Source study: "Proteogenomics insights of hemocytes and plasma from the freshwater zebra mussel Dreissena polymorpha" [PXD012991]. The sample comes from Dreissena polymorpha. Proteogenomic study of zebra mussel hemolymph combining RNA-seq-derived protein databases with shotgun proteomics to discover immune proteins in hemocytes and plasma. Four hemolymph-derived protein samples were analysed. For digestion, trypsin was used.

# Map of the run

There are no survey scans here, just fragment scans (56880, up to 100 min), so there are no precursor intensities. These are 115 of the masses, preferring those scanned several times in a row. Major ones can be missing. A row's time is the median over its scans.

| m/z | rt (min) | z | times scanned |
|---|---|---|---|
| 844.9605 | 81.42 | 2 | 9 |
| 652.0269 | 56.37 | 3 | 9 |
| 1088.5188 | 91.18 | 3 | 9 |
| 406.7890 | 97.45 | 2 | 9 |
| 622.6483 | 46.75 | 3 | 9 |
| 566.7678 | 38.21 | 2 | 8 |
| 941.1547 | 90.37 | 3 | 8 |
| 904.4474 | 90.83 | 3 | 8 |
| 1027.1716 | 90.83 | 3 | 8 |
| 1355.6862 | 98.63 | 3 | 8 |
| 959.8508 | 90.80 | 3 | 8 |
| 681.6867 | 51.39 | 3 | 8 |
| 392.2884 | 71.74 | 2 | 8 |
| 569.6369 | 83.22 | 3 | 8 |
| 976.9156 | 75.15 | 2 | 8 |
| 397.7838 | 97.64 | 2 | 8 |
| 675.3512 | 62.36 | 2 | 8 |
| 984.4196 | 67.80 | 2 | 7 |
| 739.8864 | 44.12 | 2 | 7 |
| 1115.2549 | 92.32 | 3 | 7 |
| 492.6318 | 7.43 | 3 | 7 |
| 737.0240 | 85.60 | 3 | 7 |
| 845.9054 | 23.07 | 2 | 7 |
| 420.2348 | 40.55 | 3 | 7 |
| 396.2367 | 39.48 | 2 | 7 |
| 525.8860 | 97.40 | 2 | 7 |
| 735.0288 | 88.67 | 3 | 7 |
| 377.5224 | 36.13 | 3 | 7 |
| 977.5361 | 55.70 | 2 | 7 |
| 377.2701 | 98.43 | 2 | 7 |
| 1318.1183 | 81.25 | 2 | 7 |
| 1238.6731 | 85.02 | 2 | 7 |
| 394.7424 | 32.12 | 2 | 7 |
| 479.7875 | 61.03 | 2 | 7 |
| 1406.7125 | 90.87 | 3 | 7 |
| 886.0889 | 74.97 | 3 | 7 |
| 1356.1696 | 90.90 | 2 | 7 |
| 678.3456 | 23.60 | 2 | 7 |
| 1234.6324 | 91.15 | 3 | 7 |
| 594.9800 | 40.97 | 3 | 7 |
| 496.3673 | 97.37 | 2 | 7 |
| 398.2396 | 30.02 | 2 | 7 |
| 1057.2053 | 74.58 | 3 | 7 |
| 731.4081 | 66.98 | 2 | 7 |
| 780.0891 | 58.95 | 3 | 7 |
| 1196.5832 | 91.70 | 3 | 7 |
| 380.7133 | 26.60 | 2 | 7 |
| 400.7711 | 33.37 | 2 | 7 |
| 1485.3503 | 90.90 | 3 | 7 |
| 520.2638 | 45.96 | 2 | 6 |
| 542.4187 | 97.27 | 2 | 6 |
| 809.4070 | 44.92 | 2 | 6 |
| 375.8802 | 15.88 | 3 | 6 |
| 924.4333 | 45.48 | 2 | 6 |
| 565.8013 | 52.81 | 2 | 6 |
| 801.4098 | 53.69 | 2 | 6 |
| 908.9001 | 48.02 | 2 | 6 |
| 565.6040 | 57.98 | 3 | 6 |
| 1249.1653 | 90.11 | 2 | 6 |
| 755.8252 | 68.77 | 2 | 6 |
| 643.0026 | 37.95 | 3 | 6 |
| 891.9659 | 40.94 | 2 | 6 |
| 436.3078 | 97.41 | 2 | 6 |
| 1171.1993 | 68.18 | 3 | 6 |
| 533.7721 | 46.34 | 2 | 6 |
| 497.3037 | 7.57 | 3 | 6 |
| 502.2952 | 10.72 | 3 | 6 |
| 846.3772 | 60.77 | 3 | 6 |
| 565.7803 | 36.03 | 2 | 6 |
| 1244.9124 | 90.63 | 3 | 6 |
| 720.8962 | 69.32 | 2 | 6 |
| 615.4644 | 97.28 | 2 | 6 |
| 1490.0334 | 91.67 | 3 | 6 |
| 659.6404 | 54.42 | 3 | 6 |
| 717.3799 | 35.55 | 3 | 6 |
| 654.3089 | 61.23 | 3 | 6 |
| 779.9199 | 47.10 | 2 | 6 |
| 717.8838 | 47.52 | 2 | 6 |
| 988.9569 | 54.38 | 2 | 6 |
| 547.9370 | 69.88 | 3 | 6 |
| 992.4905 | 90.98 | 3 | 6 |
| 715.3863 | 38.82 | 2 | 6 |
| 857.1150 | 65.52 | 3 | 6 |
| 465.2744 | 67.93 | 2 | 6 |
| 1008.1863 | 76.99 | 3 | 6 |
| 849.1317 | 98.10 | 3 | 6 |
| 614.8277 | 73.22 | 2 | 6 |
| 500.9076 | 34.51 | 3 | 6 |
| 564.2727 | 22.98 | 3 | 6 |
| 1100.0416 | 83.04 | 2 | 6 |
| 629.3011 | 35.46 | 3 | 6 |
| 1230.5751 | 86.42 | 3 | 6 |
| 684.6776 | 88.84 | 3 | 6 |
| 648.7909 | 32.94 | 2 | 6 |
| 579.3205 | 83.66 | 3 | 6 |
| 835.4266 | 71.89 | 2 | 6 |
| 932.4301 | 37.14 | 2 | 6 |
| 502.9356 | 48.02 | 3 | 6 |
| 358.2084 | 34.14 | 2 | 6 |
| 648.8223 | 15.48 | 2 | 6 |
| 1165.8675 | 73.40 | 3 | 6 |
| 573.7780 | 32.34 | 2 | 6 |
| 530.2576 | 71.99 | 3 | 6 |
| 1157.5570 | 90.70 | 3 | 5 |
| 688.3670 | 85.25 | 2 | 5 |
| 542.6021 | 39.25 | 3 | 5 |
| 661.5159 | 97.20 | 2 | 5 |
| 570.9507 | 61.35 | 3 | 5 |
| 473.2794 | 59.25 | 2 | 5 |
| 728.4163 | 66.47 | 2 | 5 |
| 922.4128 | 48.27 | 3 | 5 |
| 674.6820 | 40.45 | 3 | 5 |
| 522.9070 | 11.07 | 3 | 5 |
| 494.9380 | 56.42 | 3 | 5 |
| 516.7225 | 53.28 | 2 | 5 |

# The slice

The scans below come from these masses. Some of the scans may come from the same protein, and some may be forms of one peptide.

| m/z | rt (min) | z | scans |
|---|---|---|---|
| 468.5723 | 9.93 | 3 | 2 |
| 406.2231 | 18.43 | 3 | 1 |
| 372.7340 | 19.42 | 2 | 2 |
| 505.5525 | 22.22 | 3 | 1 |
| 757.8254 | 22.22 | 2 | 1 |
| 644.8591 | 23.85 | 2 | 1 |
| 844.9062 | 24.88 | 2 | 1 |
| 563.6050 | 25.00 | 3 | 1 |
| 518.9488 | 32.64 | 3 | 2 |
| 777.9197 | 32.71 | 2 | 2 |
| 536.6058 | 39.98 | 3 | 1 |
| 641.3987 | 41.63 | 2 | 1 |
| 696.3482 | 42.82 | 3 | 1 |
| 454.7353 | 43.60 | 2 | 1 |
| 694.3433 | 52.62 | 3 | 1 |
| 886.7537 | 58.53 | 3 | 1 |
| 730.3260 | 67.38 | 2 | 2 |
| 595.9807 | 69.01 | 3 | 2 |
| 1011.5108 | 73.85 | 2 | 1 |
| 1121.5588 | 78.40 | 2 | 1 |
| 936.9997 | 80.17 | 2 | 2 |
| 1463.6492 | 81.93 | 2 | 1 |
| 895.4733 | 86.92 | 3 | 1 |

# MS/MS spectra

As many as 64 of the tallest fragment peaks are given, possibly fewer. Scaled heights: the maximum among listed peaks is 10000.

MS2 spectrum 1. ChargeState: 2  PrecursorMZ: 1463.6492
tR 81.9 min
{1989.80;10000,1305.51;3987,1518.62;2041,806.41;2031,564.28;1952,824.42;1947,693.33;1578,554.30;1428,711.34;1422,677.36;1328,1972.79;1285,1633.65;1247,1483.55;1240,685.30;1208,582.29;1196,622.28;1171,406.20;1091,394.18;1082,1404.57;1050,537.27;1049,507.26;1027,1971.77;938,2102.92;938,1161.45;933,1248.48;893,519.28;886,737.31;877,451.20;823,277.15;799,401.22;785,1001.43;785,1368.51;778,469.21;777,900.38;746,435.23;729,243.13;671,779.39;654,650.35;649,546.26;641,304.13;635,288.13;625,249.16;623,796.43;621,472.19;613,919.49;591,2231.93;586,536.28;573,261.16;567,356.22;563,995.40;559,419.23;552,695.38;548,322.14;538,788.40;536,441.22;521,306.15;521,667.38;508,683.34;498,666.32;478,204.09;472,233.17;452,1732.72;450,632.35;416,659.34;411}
Plausible peptides: {"IFGTYIEIPC(cam)VDNVGSC(cam)TYDDLC(cam)SK": "99%"}
Marked peaks: 233.17 [a(2)] | 243.13 [IE internal] | 249.16 [YI-CO internal] | 261.16 [b(2)] | 277.15 [YI internal] | 288.13 [FGT-H2O internal] | 304.13 [GTY-H2O internal] | 306.15 [FGT internal] | 322.14 [GTY internal] | 356.22 [IEI internal] | 394.18 [y(3)] | 401.22 [b(4)-H2O] | 406.20 [YIE internal] | 419.23 [b(4)] | 435.23 [GTYI internal] | 469.21 [FGTY internal] | 472.19 [PC(cam)VD internal] | 507.26 [y(4)] | 519.28 [YIEI internal] | 554.30 [a(5)] | 564.28 [b(5)-H2O] | 582.29 [b(5)] | 622.28 [y(5)] | 667.38 [a(6)] | 677.36 [b(6)-H2O] | 685.30 [PC(cam)VDNV internal] | 695.38 [b(6)] | 737.31 [y(6)] | 796.43 [a(7)] | 806.41 [b(7)-H2O] | 824.42 [b(7)] | 900.38 [y(7)] | 919.49 [b(8)-H2O] | 995.40 [y(17)++] | 1001.43 [y(8)] | 1161.45 [y(9)] | 1248.48 [y(10)] | 1305.51 [y(11)] | 1404.57 [y(12)] | 1518.62 [y(13)] | 1633.65 [y(14)] | 1732.72 [y(15)] | 1971.77 [y(17)-H2O] | 1972.79 [y(17)-NH3] | 1989.80 [y(17)] | 2231.93 [y(19)]

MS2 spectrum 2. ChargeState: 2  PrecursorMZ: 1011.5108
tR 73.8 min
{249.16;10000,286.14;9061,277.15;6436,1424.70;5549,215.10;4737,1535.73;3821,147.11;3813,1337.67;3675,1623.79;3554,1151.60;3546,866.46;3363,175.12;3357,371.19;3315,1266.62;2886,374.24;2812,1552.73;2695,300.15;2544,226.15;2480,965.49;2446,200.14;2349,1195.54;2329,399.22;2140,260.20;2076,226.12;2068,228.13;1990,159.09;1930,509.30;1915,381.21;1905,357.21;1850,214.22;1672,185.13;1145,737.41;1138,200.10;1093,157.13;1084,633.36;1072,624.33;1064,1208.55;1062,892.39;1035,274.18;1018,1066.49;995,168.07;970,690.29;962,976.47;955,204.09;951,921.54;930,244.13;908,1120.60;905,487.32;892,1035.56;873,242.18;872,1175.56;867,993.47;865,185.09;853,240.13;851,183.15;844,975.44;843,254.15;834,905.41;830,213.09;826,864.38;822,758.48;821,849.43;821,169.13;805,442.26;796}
Plausible peptides: {"VDALAQSADWVELDKFSK": "99%"}
Marked peaks: 147.11 [y(1)] | 157.13 [AL-CO internal] | 159.09 [immonium W] | 185.13 [AL internal] | 200.10 [AQ internal] | 215.10 [b(2)] | 244.13 [DK internal] | 286.14 [b(3)] | 300.15 [DAL internal] | 357.21 [LDK internal] | 381.21 [y(3)] | 399.22 [b(4)] | 509.30 [y(4)] | 624.33 [y(5)] | 737.41 [y(6)] | 849.43 [y(7)-NH3] | 866.46 [y(7)] | 1151.60 [y(9)] | 1266.62 [y(10)] | 1337.67 [y(11)] | 1424.70 [y(12)] | 1535.73 [y(13)-NH3] | 1552.73 [y(13)] | 1623.79 [y(14)]

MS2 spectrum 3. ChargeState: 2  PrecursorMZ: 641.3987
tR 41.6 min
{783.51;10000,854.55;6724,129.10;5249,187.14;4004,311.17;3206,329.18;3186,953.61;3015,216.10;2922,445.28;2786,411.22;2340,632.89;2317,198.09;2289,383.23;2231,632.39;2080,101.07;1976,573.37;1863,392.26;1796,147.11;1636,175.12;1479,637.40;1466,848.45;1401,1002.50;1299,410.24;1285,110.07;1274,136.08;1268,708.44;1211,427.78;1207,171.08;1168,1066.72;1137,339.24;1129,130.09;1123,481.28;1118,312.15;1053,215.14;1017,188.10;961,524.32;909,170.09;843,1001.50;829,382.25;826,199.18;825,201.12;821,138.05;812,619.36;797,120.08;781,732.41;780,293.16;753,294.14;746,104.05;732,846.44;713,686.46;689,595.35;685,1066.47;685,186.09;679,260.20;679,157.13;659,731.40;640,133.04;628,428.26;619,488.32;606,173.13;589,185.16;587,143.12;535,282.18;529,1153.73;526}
Plausible peptides: {"QSLVAPLKGQLK": "99%"}
Marked peaks: 101.07 [a(1)] | 129.10 [y(1)-H2O] | 130.09 [y(1)-NH3] | 147.11 [y(1)] | 173.13 [SL-CO internal] | 186.09 [GQ internal] | 188.10 [a(2)] | 198.09 [b(2)-H2O] | 201.12 [SL internal] | 216.10 [b(2)] | 260.20 [y(2)] | 282.18 [APL internal] | 311.17 [b(3)-H2O] | 312.15 [b(3)-NH3] | 329.18 [b(3)] | 339.24 [PLK internal] | 392.26 [y(7)++] | 410.24 [b(4)-H2O] | 411.22 [b(4)-NH3] | 427.78 [y(8)++] | 445.28 [y(4)] | 481.28 [b(5)-H2O] | 524.32 [PLKGQ internal] | 573.37 [y(5)] | 632.39 [prec-H2O++] | 632.89 [prec-NH3++] | 637.40 [PLKGQL internal] | 686.46 [y(6)] | 783.51 [y(7)] | 854.55 [y(8)] | 953.61 [y(9)] | 1153.73 [y(11)]

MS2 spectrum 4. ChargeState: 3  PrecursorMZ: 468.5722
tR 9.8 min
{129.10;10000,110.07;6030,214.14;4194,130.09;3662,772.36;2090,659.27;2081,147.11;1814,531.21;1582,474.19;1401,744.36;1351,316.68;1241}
Plausible peptides: {"SRDDGQLHGYKK": "90%"}
Marked peaks: 110.07 [immonium H] | 129.10 [y(1)-H2O] | 130.09 [y(1)-NH3] | 147.11 [y(1)] | 316.68 [y(5)++] | 474.19 [b(4)] | 531.21 [b(5)] | 659.27 [b(6)] | 744.36 [a(7)] | 772.36 [b(7)]

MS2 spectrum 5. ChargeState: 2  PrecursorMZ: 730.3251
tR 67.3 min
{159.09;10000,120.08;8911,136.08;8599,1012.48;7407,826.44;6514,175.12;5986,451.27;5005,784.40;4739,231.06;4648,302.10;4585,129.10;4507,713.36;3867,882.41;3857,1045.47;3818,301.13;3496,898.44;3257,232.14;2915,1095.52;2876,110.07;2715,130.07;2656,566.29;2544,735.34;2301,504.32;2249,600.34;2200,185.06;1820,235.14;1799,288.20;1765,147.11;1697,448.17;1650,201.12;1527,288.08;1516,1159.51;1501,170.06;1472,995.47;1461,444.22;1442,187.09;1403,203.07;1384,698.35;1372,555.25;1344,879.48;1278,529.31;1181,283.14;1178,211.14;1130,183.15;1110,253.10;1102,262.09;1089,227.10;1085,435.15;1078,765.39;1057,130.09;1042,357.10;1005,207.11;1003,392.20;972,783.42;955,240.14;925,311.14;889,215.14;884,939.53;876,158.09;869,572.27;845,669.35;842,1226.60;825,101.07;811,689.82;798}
Plausible peptides: {"DDALYFYQPDGR": "99%"}
Marked peaks: 101.07 [immonium Q] | 120.08 [immonium F] | 136.08 [immonium Y] | 158.09 [y(1)-NH3] | 175.12 [y(1)] | 203.07 [a(2)] | 231.06 [b(2)] | 232.14 [y(2)] | 302.10 [b(3)] | 444.22 [y(4)] | 555.25 [y(5)-NH3] | 572.27 [y(5)] | 735.34 [y(6)] | 882.41 [y(7)] | 1045.47 [y(8)]

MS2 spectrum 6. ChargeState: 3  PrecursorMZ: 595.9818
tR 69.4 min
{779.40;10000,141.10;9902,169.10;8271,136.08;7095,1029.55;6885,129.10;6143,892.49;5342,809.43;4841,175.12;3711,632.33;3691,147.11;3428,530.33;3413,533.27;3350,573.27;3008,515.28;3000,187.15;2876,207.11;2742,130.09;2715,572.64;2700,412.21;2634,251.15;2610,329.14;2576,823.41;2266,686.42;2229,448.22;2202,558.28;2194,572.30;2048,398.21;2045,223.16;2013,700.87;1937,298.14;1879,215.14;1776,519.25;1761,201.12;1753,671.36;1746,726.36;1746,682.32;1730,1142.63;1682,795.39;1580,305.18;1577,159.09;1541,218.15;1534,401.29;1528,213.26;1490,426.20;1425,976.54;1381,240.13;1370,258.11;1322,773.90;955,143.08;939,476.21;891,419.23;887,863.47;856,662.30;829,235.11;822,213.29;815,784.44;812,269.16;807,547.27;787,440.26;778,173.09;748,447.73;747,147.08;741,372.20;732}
Plausible peptides: {"APAEQFIHIFVNNSAK": "99%"}
Marked peaks: 129.10 [y(1)-H2O] | 130.09 [y(1)-NH3] | 141.10 [a(2)] | 147.11 [y(1)] | 169.10 [b(2)] | 201.12 [y(2)-NH3] | 218.15 [y(2)] | 223.16 [IH-CO internal] | 240.13 [b(3)] | 251.15 [IH internal] | 258.11 [EQ internal] | 298.14 [PAE internal] | 305.18 [y(3)] | 329.14 [AEQ internal] | 419.23 [y(4)] | 426.20 [PAEQ internal] | 447.73 [b(8)++] | 476.21 [AEQF internal] | 515.28 [y(9)++] | 533.27 [y(5)] | 572.30 [y(15)+++] | 572.64 [y(15)+++ M+1] | 573.27 [PAEQF internal] | 632.33 [y(6)] | 700.87 [y(12)-NH3++] | 773.90 [y(13)++] | 779.40 [y(7)] | 809.43 [y(14)++] | 892.49 [y(8)] | 1029.55 [y(9)] | 1142.63 [y(10)]

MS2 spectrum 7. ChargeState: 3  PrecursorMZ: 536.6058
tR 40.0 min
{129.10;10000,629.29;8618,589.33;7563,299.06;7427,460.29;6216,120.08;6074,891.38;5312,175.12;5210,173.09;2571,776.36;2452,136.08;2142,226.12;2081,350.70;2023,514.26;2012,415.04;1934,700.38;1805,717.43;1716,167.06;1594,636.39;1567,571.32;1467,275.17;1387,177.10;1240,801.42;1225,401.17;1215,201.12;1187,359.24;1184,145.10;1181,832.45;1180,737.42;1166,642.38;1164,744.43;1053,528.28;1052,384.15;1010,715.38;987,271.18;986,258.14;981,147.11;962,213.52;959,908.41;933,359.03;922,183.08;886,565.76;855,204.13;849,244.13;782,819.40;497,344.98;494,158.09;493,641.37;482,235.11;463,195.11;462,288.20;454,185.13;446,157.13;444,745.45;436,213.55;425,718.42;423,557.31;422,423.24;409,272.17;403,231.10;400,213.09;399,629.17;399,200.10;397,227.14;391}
Plausible peptides: {"DREIDFDKETAIR": "99%"}
Marked peaks: 120.08 [immonium F] | 145.10 [TA-CO internal] | 157.13 [AI-CO internal] | 158.09 [y(1)-NH3] | 173.09 [TA internal] | 175.12 [y(1)] | 185.13 [AI internal] | 213.09 [ET-H2O internal] | 231.10 [ET internal] | 244.13 [DK internal] | 258.14 [KE internal] | 271.18 [y(2)-NH3] | 288.20 [y(2)] | 359.24 [y(3)] | 384.15 [b(3)-NH3] | 401.17 [b(3)] | 460.29 [y(4)] | 514.26 [b(4)] | 565.76 [b(9)-H2O++] | 571.32 [y(5)-H2O] | 589.33 [y(5)] | 629.29 [b(5)] | 717.43 [y(6)] | 776.36 [b(6)] | 832.45 [y(7)] | 891.38 [b(7)]

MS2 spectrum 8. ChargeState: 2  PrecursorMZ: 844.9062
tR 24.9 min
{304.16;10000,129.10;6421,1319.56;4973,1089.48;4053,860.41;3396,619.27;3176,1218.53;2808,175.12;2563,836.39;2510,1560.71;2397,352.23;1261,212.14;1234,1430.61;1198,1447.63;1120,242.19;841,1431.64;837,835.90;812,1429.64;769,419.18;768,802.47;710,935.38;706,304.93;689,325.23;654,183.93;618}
Plausible peptides: {"KLQTENDQIAEDER": "99%"}
Marked peaks: 175.12 [y(1)] | 242.19 [b(2)] | 304.16 [y(2)] | 352.23 [b(3)-H2O] | 619.27 [y(5)] | 835.90 [prec-H2O++] | 836.39 [prec-NH3++] | 860.41 [y(7)] | 1089.48 [y(9)] | 1218.53 [y(10)] | 1319.56 [y(11)] | 1430.61 [y(12)-NH3] | 1447.63 [y(12)] | 1560.71 [y(13)]

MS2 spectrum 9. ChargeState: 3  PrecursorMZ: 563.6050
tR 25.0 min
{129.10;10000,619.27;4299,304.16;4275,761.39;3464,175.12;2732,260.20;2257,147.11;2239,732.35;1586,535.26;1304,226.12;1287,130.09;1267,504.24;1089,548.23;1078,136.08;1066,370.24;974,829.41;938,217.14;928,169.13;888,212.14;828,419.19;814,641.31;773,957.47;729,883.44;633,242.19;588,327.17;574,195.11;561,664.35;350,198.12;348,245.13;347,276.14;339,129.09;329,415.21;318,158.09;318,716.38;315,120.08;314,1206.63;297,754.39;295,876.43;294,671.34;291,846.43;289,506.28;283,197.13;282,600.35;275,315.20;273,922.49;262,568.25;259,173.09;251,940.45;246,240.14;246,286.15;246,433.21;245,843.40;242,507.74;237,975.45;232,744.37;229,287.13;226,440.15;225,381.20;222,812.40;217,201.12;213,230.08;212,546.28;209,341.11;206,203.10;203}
Same neutral mass as scan 8, at another charge and at about the same time. The peaks in common include that scan's b(2), y(1), y(2) and y(5).
Plausible peptides: {"KLQTENDQIAEDER": "90%"}
Marked peaks: 158.09 [y(1)-NH3] | 175.12 [y(1)] | 242.19 [b(2)] | 286.15 [y(2)-H2O] | 287.13 [y(2)-NH3] | 304.16 [y(2)] | 370.24 [b(3)] | 415.21 [b(7)++] | 419.19 [y(3)] | 548.23 [y(4)] | 619.27 [y(5)] | 732.35 [y(6)] | 829.41 [b(7)] | 843.40 [y(7)-NH3] | 940.45 [b(8)-NH3] | 957.47 [b(8)] | 975.45 [y(8)]

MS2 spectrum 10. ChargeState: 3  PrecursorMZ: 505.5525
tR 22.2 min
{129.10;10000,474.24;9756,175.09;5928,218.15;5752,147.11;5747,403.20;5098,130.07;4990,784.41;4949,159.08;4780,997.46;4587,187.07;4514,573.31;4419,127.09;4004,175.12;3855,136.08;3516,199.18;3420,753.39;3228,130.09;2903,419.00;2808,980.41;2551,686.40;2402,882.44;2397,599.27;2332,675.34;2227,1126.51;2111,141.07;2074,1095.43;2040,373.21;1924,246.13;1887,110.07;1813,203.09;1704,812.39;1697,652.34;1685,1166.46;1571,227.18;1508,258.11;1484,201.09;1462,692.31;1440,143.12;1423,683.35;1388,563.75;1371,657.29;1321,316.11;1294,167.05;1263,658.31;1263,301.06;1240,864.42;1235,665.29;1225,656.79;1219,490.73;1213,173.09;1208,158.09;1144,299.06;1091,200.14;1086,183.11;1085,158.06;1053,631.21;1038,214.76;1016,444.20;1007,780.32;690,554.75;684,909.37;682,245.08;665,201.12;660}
Plausible peptides: {"MADAEDETYRDAK": "99%"}
Marked peaks: 129.10 [y(1)-H2O] | 130.09 [y(1)-NH3] | 136.08 [immonium Y] | 147.11 [y(1)] | 175.09 [a(2)] | 200.14 [y(2)-H2O] | 201.12 [y(2)-NH3] | 203.09 [b(2)] | 218.15 [y(2)] | 258.11 [ADA internal] | 316.11 [DAE internal] | 554.75 [y(9)-H2O++] | 563.75 [y(9)++] | 599.27 [y(10)++] | 652.34 [y(5)] | 656.79 [y(11)++] | 657.29 [y(11)++ M+1] | 692.31 [y(12)++] | 753.39 [y(6)] | 864.42 [y(7)-H2O] | 882.44 [y(7)] | 997.46 [y(8)] | 1126.51 [y(9)]

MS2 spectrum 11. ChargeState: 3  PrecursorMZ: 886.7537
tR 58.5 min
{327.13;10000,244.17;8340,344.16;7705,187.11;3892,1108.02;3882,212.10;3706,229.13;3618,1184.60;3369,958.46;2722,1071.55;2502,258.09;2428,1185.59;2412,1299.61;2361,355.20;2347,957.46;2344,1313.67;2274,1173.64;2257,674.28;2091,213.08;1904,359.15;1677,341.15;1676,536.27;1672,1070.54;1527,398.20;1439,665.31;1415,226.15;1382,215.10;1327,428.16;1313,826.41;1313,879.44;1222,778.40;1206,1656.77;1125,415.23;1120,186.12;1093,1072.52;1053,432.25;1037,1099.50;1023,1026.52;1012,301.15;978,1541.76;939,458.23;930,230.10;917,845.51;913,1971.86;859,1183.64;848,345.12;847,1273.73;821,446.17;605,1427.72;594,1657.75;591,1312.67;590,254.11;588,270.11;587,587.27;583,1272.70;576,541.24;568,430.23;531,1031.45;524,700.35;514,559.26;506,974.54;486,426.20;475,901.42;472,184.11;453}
Plausible peptides: unidentified

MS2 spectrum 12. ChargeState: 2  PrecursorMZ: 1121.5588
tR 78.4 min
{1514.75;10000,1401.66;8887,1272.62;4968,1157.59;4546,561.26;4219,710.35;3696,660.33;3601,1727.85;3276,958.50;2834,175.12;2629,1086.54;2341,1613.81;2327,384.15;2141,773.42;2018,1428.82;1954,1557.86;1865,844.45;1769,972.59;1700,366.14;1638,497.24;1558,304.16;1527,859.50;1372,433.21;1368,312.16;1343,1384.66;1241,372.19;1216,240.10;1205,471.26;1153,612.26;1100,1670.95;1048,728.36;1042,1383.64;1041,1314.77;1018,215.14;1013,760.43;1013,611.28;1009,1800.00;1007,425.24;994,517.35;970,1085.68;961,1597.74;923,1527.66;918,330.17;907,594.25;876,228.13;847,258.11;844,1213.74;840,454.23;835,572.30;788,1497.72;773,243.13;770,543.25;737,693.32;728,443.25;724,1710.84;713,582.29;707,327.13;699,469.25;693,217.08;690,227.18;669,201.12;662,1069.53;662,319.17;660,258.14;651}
Plausible peptides: {"EQSGLNVIEDAQNALVQEER": "90%"}
Marked peaks: 175.12 [y(1)] | 215.14 [IE-CO internal] | 228.13 [LN internal] | 240.10 [b(2)-H2O] | 243.13 [IE internal] | 258.11 [b(2)] | 258.14 [SGL internal] | 304.16 [y(2)] | 327.13 [b(3)-H2O] | 372.19 [SGLN internal] | 384.15 [b(4)-H2O] | 433.21 [y(3)] | 497.24 [b(5)-H2O] | 543.25 [y(4)-H2O] | 561.26 [y(4)] | 611.28 [b(6)-H2O] | 612.26 [b(6)-NH3] | 660.33 [y(5)] | 710.35 [b(7)-H2O] | 728.36 [b(7)] | 773.42 [y(6)] | 844.45 [y(7)] | 958.50 [y(8)] | 1069.53 [y(9)-NH3] | 1157.59 [y(10)] | 1272.62 [y(11)] | 1383.64 [y(12)-H2O] | 1384.66 [y(12)-H2O M+1] | 1401.66 [y(12)] | 1497.72 [y(13)-NH3] | 1514.75 [y(13)] | 1613.81 [y(14)] | 1710.84 [y(15)-NH3] | 1727.85 [y(15)]

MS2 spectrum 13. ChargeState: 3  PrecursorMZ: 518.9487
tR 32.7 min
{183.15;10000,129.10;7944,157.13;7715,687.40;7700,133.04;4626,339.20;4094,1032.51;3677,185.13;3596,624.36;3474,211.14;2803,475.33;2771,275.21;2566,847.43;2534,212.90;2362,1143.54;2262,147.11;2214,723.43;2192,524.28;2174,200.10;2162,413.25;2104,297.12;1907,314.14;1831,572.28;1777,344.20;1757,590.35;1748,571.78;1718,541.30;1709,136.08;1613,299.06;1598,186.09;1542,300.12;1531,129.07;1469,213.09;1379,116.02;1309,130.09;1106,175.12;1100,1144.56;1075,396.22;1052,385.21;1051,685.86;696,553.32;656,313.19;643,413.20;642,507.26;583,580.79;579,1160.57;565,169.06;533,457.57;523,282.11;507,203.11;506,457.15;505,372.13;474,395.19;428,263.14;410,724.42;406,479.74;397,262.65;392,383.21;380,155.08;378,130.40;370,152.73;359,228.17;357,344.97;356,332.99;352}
Plausible peptides: {"LAPIQGQC(cam)PDSLKK": "99%"}
Marked peaks: 129.10 [y(1)-H2O] | 130.09 [y(1)-NH3] | 133.04 [immonium C(cam)] | 147.11 [y(1)] | 157.13 [a(2)] | 185.13 [b(2)] | 275.21 [y(2)] | 282.11 [PDS-H2O internal] | 300.12 [PDS internal] | 314.14 [QGQ internal] | 339.20 [PIQ internal] | 344.20 [y(6)++] | 396.22 [PIQG internal] | 457.57 [y(12)+++] | 475.33 [y(4)] | 479.74 [y(8)-NH3++] | 524.28 [PIQGQ internal] | 541.30 [PDSLK internal] | 571.78 [y(10)-H2O++] | 572.28 [y(10)-NH3++] | 580.79 [y(10)++] | 590.35 [y(5)] | 685.86 [y(12)++] | 687.40 [y(6)] | 847.43 [y(7)] | 1032.51 [y(9)] | 1143.54 [y(10)-NH3] | 1160.57 [y(10)]

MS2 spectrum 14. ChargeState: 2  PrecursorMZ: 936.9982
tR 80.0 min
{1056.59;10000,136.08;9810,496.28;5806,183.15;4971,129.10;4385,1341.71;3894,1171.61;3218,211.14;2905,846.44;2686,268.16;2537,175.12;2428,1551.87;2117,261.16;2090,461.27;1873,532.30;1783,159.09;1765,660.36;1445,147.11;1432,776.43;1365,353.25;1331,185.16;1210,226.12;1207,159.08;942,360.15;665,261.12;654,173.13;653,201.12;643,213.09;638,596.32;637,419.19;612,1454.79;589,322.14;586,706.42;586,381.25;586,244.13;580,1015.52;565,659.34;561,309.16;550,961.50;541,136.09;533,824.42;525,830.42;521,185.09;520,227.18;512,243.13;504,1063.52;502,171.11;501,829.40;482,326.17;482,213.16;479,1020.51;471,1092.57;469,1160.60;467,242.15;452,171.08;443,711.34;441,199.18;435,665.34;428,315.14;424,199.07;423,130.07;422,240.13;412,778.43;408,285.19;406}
Plausible peptides: {"SAYPLGLDPIWQASINK": "99%"}
Marked peaks: 129.10 [y(1)-H2O] | 136.08 [immonium Y] | 147.11 [y(1)] | 159.08 [b(2)] | 159.09 [immonium W] | 171.11 [LG internal] | 173.13 [SI-CO internal] | 183.15 [PL-CO internal] | 185.09 [DP-CO internal] | 201.12 [SI internal] | 211.14 [PL internal] | 213.09 [DP internal] | 244.13 [y(2)-NH3] | 261.12 [YP internal] | 261.16 [y(2)] | 268.16 [PLG internal] | 322.14 [b(3)] | 326.17 [LDP internal] | 381.25 [PLGL internal] | 419.19 [b(4)] | 461.27 [y(4)] | 496.28 [PLGLD internal] | 532.30 [y(5)] | 596.32 [PIWQA internal] | 660.36 [y(6)] | 776.43 [y(14)++] | 829.40 [y(7)-NH3] | 846.44 [y(7)] | 1056.59 [y(9)] | 1171.61 [y(10)] | 1341.71 [y(12)] | 1454.79 [y(13)] | 1551.87 [y(14)]

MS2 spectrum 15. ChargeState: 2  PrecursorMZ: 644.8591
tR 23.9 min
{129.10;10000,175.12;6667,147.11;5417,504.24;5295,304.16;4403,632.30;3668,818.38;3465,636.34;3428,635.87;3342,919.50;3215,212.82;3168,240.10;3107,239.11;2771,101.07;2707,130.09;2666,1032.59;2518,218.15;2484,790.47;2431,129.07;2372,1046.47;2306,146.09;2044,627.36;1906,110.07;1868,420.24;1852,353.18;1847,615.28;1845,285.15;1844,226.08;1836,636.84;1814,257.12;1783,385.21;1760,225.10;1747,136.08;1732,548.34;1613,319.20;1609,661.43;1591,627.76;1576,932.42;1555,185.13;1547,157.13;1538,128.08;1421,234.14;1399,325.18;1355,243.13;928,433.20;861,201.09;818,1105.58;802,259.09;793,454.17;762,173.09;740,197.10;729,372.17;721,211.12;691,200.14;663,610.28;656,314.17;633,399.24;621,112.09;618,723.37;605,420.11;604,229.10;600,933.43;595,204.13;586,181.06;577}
Plausible peptides: {"QQIEELKTTAK": "99%"}
Marked peaks: 101.07 [a(1)] | 129.10 [y(1)-H2O] | 130.09 [y(1)-NH3] | 147.11 [y(1)] | 200.14 [y(2)-H2O] | 218.15 [y(2)] | 239.11 [b(2)-H2O] | 240.10 [b(2)-NH3] | 257.12 [b(2)] | 319.20 [y(3)] | 353.18 [b(3)-NH3] | 372.17 [IEE internal] | 420.24 [y(4)] | 548.34 [y(5)] | 610.28 [b(5)-H2O] | 636.34 [prec-NH3++] | 661.43 [y(6)] | 723.37 [b(6)-H2O] | 790.47 [y(7)] | 919.50 [y(8)] | 1032.59 [y(9)]
Probable co-eluting peptide: QNNNWQAEER/2 at m/z 644.79, with 175.12 [y(1)] | 304.16 [y(2)] | 433.20 [y(3)] | 504.24 [y(4)] | 632.30 [y(5)] | 818.38 [y(6)] | 932.42 [y(7)] | 1046.47 [y(8)]

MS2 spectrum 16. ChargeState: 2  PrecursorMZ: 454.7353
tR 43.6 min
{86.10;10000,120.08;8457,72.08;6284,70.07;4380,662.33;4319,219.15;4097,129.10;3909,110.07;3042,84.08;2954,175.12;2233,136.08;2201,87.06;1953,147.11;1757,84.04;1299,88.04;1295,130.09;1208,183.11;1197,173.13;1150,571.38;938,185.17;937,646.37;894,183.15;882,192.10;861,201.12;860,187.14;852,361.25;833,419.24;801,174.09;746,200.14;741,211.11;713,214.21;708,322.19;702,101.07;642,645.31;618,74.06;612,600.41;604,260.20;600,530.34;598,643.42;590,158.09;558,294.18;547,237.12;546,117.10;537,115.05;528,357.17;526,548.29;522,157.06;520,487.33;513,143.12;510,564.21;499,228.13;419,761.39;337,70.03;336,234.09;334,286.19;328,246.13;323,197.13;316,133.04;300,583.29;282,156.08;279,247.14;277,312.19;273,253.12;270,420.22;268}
Plausible peptides: {"FVNEIMR": "80%", "FVNELMR": "15%"}
The I/L forms fit the peaks equally well.
Marked peaks for the first candidate: 72.08 [immonium V] | 84.04 [immonium E-H2O] | 86.10 [immonium L/I] | 87.06 [immonium N] | 120.08 [immonium F] | 158.09 [y(1)-NH3] | 175.12 [y(1)] | 219.15 [a(2)] | 247.14 [b(2)] | 357.17 [NEI internal] | 419.24 [y(3)] | 548.29 [y(4)] | 662.33 [y(5)] | 761.39 [y(6)]

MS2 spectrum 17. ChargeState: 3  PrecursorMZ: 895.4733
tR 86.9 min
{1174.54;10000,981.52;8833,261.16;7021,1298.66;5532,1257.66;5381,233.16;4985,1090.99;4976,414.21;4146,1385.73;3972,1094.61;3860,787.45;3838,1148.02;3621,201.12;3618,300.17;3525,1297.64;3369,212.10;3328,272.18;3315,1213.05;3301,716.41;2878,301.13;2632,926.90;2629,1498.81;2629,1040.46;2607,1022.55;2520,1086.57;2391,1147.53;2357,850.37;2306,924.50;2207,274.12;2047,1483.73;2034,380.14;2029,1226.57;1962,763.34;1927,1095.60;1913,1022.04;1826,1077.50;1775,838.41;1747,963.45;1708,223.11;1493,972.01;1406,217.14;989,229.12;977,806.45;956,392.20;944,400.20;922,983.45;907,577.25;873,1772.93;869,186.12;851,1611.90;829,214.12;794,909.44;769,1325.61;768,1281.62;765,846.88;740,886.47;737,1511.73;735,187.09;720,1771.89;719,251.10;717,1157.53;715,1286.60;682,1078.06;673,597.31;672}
Plausible peptides: {"IWNVETGLC(cam)LLQYLGHAGSVNAIR": "99%"}
Marked peaks: 272.18 [a(2)] | 300.17 [b(2)] | 400.20 [WNV internal] | 414.21 [b(3)] | 716.41 [y(7)] | 787.45 [y(8)] | 806.45 [y(15)++] | 886.47 [y(16)++] | 924.50 [y(9)] | 981.52 [y(10)] | 1022.04 [y(19)++] | 1022.55 [y(19)++ M+1] | 1078.06 [y(20)-NH3++] | 1086.57 [y(20)++] | 1094.61 [y(11)] | 1257.66 [y(12)] | 1385.73 [y(13)] | 1498.81 [y(14)] | 1611.90 [y(15)]

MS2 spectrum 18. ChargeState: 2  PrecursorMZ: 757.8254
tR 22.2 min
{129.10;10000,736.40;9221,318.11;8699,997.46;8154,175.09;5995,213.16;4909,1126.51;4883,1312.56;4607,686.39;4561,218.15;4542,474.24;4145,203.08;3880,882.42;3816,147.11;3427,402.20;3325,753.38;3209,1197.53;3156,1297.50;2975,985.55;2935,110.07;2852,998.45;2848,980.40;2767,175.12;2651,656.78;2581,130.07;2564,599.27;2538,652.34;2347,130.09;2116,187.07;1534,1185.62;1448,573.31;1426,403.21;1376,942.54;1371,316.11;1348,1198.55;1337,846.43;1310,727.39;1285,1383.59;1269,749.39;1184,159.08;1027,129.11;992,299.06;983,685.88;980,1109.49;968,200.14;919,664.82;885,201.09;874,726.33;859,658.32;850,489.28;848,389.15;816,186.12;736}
Same neutral mass as scan 10, in a different charge state and at about the same time. The peaks in common include that scan's y(2), y(5), y(6), y(7), y(8), y(9), y(10)++ and y(11)++.
Plausible peptides: {"MADAEDETYRDAK": "99%"}
Marked peaks: 129.10 [y(1)-H2O] | 129.11 [immonium R] | 130.09 [y(1)-NH3] | 147.11 [y(1)] | 159.08 [AD-CO internal] | 175.09 [a(2)] | 187.07 [AD internal] | 200.14 [y(2)-H2O] | 201.09 [AE internal] | 203.08 [b(2)] | 218.15 [y(2)] | 316.11 [DAE internal] | 318.11 [b(3)] | 389.15 [b(4)] | 489.28 [y(4)] | 599.27 [y(10)++] | 652.34 [y(5)] | 656.78 [y(11)++] | 753.38 [y(6)] | 882.42 [y(7)] | 997.46 [y(8)] | 1109.49 [y(9)-NH3] | 1126.51 [y(9)] | 1197.53 [y(10)] | 1297.50 [b(11)] | 1312.56 [y(11)] | 1383.59 [y(12)]

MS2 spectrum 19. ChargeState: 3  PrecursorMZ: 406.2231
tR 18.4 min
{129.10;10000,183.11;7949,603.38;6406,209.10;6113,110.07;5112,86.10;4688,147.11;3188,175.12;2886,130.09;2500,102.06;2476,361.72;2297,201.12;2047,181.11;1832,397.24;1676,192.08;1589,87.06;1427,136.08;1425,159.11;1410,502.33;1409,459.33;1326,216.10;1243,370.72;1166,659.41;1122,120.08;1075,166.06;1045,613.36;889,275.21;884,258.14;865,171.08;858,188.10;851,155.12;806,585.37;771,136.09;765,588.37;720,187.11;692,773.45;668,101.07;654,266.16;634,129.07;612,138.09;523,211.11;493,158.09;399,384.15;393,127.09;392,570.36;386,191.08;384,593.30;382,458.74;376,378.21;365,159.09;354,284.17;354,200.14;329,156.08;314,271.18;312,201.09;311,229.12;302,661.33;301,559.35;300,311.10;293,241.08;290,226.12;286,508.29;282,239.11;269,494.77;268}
Plausible peptides: {"EVNTNAEALKK": "99%"}
Marked peaks: 86.10 [immonium L/I] | 87.06 [immonium N] | 102.06 [a(1)] | 129.10 [y(1)-H2O] | 130.09 [y(1)-NH3] | 147.11 [y(1)] | 201.12 [a(2)] | 211.11 [b(2)-H2O] | 229.12 [b(2)] | 275.21 [y(2)] | 459.33 [y(4)] | 494.77 [y(9)++] | 570.36 [y(5)-H2O] | 588.37 [y(5)] | 659.41 [y(6)] | 773.45 [y(7)]

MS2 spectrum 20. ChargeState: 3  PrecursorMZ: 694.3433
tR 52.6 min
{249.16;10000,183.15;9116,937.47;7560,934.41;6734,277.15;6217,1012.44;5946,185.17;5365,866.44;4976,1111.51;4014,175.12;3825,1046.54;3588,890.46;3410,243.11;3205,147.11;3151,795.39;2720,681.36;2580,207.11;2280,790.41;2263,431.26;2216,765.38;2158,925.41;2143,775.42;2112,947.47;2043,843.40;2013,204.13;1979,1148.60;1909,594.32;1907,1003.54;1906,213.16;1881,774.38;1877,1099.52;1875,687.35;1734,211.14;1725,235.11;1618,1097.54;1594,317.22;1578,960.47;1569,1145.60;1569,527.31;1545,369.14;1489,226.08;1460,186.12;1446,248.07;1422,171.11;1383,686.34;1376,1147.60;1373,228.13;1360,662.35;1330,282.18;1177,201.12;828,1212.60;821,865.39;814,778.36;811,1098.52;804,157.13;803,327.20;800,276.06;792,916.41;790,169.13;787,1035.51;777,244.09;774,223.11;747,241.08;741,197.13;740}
Plausible peptides: {"KIGIDC(cam)SC(cam)PIAANSYNLGK": "99%"}
Marked peaks: 147.11 [y(1)] | 186.12 [y(2)-H2O] | 204.13 [y(2)] | 282.18 [b(3)-NH3] | 317.22 [y(3)] | 431.26 [y(4)] | 527.31 [b(5)] | 594.32 [y(5)] | 681.36 [y(6)] | 687.35 [b(6)] | 774.38 [b(7)] | 778.36 [y(7)-NH3] | 795.39 [y(7)] | 866.44 [y(8)] | 916.41 [b(8)-H2O] | 934.41 [b(8)] | 937.47 [y(9)] | 1147.60 [y(11)] | 1148.60 [y(11) M+1]

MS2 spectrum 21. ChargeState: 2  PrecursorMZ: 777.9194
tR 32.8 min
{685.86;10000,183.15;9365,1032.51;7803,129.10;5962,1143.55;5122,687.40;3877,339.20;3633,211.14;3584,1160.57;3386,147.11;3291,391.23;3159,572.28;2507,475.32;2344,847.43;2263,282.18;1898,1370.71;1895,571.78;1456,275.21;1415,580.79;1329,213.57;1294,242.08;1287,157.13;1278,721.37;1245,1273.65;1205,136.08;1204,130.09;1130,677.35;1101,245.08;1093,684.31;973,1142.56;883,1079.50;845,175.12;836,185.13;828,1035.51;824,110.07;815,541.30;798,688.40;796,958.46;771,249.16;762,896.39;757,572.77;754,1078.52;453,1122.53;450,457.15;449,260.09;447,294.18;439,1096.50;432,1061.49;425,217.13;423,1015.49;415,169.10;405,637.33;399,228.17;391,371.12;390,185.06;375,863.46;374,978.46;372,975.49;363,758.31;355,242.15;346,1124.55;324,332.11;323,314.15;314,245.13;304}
The same neutral mass as scan 13, at another charge and at about the same time. Shared peaks include that scan's y(2), y(4), y(6), y(7), y(9), y(10), y(10)++ and y(12)++.
Plausible peptides: {"LAPIQGQC(cam)PDSLKK": "99%"}
Marked peaks: 129.10 [y(1)-H2O] | 130.09 [y(1)-NH3] | 147.11 [y(1)] | 157.13 [a(2)] | 169.10 [AP internal] | 183.15 [PI-CO internal] | 185.13 [b(2)] | 211.14 [PI internal] | 242.15 [IQ internal] | 275.21 [y(2)] | 282.18 [b(3)] | 314.15 [QGQ internal] | 339.20 [PIQ internal] | 475.32 [y(4)] | 541.30 [PDSLK internal] | 571.78 [y(10)-H2O++] | 572.28 [y(10)-NH3++] | 580.79 [y(10)++] | 637.33 [y(11)++] | 677.35 [y(12)-NH3++] | 684.31 [PIQGQC(cam) internal] | 685.86 [y(12)++] | 687.40 [y(6)] | 721.37 [y(13)++] | 847.43 [y(7)] | 958.46 [y(8)-NH3] | 975.49 [y(8)] | 1015.49 [y(9)-NH3] | 1032.51 [y(9)] | 1142.56 [y(10)-H2O] | 1143.55 [y(10)-NH3] | 1160.57 [y(10)] | 1273.65 [y(11)] | 1370.71 [y(12)]

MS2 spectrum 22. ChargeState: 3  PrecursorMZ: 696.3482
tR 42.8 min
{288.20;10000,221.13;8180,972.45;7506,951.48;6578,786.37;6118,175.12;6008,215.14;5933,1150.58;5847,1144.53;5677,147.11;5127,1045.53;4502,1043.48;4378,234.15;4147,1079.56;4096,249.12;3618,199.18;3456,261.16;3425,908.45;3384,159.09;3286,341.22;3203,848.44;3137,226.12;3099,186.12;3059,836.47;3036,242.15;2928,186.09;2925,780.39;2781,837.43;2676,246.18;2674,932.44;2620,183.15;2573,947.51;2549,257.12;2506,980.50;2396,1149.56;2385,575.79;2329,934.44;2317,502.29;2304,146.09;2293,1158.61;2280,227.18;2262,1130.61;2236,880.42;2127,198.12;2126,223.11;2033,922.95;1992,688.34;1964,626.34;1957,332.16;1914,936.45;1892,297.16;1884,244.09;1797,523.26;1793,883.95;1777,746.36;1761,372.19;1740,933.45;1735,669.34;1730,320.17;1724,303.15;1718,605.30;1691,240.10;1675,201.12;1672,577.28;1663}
Plausible peptides: {"AGQPIEQHM(ox)VTVYDIQNK": "85%"}
Marked peaks: 147.11 [y(1)] | 240.10 [b(3)-NH3] | 257.12 [b(3)] | 261.16 [y(2)] | 372.19 [y(3)-NH3] | 502.29 [y(4)] | 605.30 [y(10)-NH3++] | 746.36 [y(12)++] | 780.39 [y(6)] | 980.50 [y(8)] | 1079.56 [y(9)]
Probable co-eluting peptide: TFTAWC(cam)NSHLR/2 at m/z 696.83, with 175.12 [y(1)] | 249.12 [b(2)] | 288.20 [y(2)] | 626.34 [y(5)] | 972.45 [y(7)] | 1043.48 [y(8)] | 1144.53 [y(9)]

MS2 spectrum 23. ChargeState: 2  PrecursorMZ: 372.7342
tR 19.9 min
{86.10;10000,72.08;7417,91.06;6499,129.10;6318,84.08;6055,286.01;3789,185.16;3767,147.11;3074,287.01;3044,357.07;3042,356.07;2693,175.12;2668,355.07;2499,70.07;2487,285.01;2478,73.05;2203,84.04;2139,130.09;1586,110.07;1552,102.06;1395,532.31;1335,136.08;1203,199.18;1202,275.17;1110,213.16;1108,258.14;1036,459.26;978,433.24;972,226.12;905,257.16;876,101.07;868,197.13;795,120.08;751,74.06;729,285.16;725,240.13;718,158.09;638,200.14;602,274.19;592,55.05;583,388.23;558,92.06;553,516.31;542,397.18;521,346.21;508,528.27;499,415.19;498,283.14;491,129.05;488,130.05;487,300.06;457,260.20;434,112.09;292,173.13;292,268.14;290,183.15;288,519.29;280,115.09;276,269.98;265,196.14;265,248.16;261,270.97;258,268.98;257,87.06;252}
Plausible peptides: {"VLVSAQK": "98%"}
Marked peaks: 72.08 [immonium V] | 84.04 [immonium Q-NH3] | 84.08 [immonium K-NH3] | 86.10 [immonium L/I] | 101.07 [immonium Q] | 129.10 [y(1)-H2O] | 130.09 [y(1)-NH3] | 147.11 [y(1)] | 185.16 [a(2)] | 213.16 [b(2)] | 257.16 [y(2)-H2O] | 258.14 [y(2)-NH3] | 275.17 [y(2)] | 346.21 [y(3)] | 433.24 [y(4)] | 532.31 [y(5)]
Probable co-eluting peptide: ERELEANVR/3 at m/z 372.53, with 175.12 [y(1)] | 274.19 [y(2)] | 388.23 [y(3)] | 415.19 [b(3)] | 459.26 [y(4)] | 528.27 [b(4)]

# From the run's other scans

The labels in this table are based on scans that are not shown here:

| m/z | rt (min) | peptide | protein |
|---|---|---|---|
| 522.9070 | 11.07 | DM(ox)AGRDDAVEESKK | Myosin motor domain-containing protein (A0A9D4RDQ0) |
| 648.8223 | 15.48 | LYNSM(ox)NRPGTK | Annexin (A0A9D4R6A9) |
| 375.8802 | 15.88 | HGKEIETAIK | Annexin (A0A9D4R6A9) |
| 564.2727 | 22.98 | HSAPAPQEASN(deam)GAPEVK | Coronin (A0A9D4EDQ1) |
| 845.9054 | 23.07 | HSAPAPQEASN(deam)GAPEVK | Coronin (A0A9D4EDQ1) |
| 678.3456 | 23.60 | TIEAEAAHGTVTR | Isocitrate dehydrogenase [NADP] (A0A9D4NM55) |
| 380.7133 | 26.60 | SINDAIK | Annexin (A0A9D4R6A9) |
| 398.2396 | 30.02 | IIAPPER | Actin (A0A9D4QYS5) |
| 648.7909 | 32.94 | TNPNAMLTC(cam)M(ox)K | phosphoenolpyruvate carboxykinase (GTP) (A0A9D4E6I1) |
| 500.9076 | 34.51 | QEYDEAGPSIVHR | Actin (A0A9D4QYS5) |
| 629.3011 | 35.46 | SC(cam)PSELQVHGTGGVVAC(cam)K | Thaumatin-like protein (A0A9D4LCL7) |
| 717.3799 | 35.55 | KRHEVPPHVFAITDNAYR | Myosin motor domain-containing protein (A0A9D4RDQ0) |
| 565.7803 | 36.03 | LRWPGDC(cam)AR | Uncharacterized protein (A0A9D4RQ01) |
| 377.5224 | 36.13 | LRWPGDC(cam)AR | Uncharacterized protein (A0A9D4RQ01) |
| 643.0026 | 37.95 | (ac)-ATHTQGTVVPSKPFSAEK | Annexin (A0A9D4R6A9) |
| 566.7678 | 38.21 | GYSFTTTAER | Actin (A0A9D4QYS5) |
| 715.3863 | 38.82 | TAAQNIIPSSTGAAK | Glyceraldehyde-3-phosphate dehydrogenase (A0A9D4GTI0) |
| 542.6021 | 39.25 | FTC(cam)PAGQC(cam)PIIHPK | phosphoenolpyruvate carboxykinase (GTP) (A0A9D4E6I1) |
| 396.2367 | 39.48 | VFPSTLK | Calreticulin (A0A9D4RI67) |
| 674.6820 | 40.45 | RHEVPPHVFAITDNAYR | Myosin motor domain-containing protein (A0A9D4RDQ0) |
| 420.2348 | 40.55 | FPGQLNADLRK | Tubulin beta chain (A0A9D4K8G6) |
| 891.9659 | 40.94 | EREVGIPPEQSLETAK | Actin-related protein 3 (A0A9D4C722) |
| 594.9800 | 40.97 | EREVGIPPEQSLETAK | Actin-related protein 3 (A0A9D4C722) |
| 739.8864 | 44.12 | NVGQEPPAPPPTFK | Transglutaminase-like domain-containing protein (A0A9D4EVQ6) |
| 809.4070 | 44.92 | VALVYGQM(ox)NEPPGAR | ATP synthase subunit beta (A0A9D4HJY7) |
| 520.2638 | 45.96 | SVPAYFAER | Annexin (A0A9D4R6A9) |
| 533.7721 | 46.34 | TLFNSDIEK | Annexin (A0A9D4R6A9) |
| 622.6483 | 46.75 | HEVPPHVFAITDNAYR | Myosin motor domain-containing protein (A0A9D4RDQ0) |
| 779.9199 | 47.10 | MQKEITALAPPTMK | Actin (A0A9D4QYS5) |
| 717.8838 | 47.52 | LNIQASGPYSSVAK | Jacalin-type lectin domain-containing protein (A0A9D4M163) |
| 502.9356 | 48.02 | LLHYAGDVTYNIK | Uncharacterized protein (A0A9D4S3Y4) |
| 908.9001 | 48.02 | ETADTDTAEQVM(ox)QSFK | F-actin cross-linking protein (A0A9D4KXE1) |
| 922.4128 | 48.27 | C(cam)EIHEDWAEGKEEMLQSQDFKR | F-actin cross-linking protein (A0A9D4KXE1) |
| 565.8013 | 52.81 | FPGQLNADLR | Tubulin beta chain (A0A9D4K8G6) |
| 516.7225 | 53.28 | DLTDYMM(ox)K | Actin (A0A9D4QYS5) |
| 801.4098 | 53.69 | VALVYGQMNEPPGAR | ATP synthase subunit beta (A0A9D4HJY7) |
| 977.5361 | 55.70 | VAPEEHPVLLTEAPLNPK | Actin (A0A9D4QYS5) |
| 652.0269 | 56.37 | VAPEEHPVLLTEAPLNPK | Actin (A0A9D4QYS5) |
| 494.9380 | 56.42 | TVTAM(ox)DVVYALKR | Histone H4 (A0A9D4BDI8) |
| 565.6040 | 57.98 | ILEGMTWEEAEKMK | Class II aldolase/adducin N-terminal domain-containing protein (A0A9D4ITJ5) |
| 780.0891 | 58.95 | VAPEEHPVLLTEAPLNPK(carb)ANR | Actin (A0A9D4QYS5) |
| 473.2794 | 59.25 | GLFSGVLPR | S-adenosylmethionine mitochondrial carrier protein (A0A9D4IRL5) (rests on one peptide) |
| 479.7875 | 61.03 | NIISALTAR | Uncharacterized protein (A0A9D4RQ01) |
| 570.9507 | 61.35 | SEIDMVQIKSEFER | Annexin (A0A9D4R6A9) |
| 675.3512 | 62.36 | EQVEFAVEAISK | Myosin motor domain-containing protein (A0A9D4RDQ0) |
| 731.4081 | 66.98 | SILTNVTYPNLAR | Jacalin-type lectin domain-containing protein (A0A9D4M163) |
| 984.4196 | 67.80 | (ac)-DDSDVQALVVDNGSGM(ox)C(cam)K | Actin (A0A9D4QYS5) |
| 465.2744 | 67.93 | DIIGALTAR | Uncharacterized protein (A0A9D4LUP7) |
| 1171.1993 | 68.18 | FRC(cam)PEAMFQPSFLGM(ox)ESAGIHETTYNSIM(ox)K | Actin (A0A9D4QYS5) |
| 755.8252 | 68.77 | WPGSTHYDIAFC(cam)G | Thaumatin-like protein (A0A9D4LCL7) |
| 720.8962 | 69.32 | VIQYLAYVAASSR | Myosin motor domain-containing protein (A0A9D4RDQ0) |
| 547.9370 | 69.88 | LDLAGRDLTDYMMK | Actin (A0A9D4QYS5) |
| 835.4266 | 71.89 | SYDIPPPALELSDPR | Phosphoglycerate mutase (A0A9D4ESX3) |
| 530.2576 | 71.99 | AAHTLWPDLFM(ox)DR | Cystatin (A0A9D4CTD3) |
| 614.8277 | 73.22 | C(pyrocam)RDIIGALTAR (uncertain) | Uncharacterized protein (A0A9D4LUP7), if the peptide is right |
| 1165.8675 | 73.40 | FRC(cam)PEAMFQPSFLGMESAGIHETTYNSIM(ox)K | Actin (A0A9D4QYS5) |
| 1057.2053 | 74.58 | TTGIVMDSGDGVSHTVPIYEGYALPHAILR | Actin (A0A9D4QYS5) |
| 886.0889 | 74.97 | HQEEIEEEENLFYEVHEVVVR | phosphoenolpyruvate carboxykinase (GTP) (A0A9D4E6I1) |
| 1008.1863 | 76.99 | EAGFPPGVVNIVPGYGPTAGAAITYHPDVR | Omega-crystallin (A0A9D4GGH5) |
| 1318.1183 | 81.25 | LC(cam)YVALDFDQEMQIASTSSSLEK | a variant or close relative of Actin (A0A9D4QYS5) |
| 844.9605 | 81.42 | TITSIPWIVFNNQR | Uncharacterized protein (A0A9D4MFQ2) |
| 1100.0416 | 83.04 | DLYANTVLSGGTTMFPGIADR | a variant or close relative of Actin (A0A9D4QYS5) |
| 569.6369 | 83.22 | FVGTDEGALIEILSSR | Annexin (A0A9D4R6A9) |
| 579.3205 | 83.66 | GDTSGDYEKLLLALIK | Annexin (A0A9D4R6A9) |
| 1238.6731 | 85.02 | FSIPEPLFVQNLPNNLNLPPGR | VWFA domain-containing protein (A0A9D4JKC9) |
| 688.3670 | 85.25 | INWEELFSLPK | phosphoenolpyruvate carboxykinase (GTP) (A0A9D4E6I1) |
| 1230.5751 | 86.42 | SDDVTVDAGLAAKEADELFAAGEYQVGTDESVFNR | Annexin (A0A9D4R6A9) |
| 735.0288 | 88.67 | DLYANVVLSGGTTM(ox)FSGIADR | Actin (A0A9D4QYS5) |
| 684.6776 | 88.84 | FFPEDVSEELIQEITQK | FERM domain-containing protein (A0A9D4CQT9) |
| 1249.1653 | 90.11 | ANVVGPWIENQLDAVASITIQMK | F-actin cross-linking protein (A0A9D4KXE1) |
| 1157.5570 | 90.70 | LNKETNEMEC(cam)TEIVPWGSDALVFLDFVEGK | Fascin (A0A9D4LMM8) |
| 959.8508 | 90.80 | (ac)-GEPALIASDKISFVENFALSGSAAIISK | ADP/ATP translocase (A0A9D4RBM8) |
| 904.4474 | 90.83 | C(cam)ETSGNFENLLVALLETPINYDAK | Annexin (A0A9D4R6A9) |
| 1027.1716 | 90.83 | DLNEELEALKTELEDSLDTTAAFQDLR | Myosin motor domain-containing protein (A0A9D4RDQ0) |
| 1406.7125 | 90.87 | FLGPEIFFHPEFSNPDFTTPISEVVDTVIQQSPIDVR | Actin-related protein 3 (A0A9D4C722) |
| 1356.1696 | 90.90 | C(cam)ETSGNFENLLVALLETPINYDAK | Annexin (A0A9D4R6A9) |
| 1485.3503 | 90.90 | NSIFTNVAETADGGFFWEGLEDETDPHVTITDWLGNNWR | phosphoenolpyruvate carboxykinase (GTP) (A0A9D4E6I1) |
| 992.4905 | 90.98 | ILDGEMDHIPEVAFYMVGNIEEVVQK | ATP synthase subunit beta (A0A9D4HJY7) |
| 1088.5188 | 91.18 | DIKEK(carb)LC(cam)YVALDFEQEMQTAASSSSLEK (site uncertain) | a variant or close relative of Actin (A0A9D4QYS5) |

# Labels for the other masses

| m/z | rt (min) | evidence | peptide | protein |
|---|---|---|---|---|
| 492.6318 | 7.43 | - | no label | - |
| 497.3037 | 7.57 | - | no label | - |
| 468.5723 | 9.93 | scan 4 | SRDDGQLHGYKK | Cell cycle control protein 50A (A0A9D4RKD8) |
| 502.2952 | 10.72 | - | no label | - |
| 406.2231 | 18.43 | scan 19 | EVNTNAEALKK | V-type proton ATPase subunit a (A0A9D4RD15) |
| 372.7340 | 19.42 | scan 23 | VLVSAQK | V-type proton ATPase subunit a (A0A9D4RD15) |
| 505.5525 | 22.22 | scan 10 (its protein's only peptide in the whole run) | MADAEDETYRDAK | Uncharacterized protein (A0A9D4LFS3) (rests on one peptide) |
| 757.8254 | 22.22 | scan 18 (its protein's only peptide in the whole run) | MADAEDETYRDAK | Uncharacterized protein (A0A9D4LFS3) (rests on one peptide) |
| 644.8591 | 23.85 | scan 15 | QQIEELKTTAK | Vacuolar protein sorting-associated protein 11 homolog (A0A9D4KLC5) |
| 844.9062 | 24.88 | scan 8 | KLQTENDQIAEDER | Vacuolar protein sorting-associated protein 11 homolog (A0A9D4KLC5) |
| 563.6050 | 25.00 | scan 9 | KLQTENDQIAEDER | Vacuolar protein sorting-associated protein 11 homolog (A0A9D4KLC5) |
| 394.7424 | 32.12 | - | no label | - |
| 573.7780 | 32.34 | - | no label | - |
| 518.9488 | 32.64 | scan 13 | LAPIQGQC(cam)PDSLKK | MD-2-related lipid-recognition domain-containing protein (A0A9D4K845) |
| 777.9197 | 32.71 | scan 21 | LAPIQGQC(cam)PDSLKK | MD-2-related lipid-recognition domain-containing protein (A0A9D4K845) |
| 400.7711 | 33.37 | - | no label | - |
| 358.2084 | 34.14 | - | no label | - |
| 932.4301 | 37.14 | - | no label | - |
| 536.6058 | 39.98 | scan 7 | DREIDFDKETAIR | Vacuolar protein sorting-associated protein 11 homolog (A0A9D4KLC5) |
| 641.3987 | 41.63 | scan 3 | QSLVAPLKGQLK | MD-2-related lipid-recognition domain-containing protein (A0A9D4K845) |
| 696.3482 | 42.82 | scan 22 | AGQPIEQHM(ox)VTVYDIQNK | Vacuolar protein sorting-associated protein 11 homolog (A0A9D4KLC5) |
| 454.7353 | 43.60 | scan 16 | FVNEIMR (I or L uncertain) | V-type proton ATPase subunit a (A0A9D4RD15) |
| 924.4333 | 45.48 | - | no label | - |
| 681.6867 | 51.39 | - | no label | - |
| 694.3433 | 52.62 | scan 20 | KIGIDC(cam)SC(cam)PIAANSYNLGK | MD-2-related lipid-recognition domain-containing protein (A0A9D4K845) |
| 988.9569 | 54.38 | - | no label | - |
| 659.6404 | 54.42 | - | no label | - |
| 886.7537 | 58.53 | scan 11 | no label | - |
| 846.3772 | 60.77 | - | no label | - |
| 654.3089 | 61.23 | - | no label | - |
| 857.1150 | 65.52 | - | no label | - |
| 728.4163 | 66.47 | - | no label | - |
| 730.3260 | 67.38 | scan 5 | DDALYFYQPDGR | Vacuolar protein sorting-associated protein 11 homolog (A0A9D4KLC5) |
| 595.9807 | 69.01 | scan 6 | APAEQFIHIFVNNSAK | Vacuolar protein sorting-associated protein 11 homolog (A0A9D4KLC5) |
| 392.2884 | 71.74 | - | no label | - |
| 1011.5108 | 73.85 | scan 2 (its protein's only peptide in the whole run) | VDALAQSADWVELDKFSK | Vacuolar protein sorting-associated protein 16 homolog (A0A9D4BNX6) (rests on one peptide) |
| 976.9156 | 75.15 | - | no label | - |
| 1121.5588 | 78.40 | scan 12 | EQSGLNVIEDAQNALVQEER | V-type proton ATPase subunit a (A0A9D4RD15) |
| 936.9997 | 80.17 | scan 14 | SAYPLGLDPIWQASINK | V-type proton ATPase subunit a (A0A9D4RD15) |
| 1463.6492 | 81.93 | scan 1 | IFGTYIEIPC(cam)VDNVGSC(cam)TYDDLC(cam)SK | MD-2-related lipid-recognition domain-containing protein (A0A9D4K845) |
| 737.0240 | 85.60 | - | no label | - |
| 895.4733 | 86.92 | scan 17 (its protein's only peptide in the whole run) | IWNVETGLC(cam)LLQYLGHAGSVNAIR | WD repeat-containing protein 37 (A0A9D4BLM7) (rests on one peptide) |
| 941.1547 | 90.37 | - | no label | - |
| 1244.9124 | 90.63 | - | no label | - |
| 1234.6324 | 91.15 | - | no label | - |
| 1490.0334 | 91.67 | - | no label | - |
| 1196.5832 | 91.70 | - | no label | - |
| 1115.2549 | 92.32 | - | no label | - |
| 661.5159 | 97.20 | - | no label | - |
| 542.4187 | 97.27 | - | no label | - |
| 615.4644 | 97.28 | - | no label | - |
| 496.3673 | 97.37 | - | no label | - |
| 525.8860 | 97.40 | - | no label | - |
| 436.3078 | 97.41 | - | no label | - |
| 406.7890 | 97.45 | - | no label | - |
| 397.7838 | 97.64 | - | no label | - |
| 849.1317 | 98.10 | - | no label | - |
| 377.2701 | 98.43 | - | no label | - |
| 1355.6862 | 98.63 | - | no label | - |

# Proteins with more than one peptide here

- Scans 1, 3, 13, 20 and 21: 4 peptides of MD-2-related lipid-recognition domain-containing protein (DPMN_108049, A0A9D4K845). These scans cover residues 94-105 and 110-166 of its 204 residues.
- Scans 5, 6, 7, 8, 9, 15 and 22: 6 peptides of Vacuolar protein sorting-associated protein 11 homolog (DPMN_115148, A0A9D4KLC5). These scans cover residues 239-250, 288-305, 464-476, 581-596, 770-783 and 797-807 of its 920 residues.
- Scans 12, 14, 16, 19 and 23: 5 peptides of V-type proton ATPase subunit a (DPMN_026949, A0A9D4RD15). These scans cover residues 51-57, 110-120, 141-160, 281-287 and 507-523 of its 886 residues.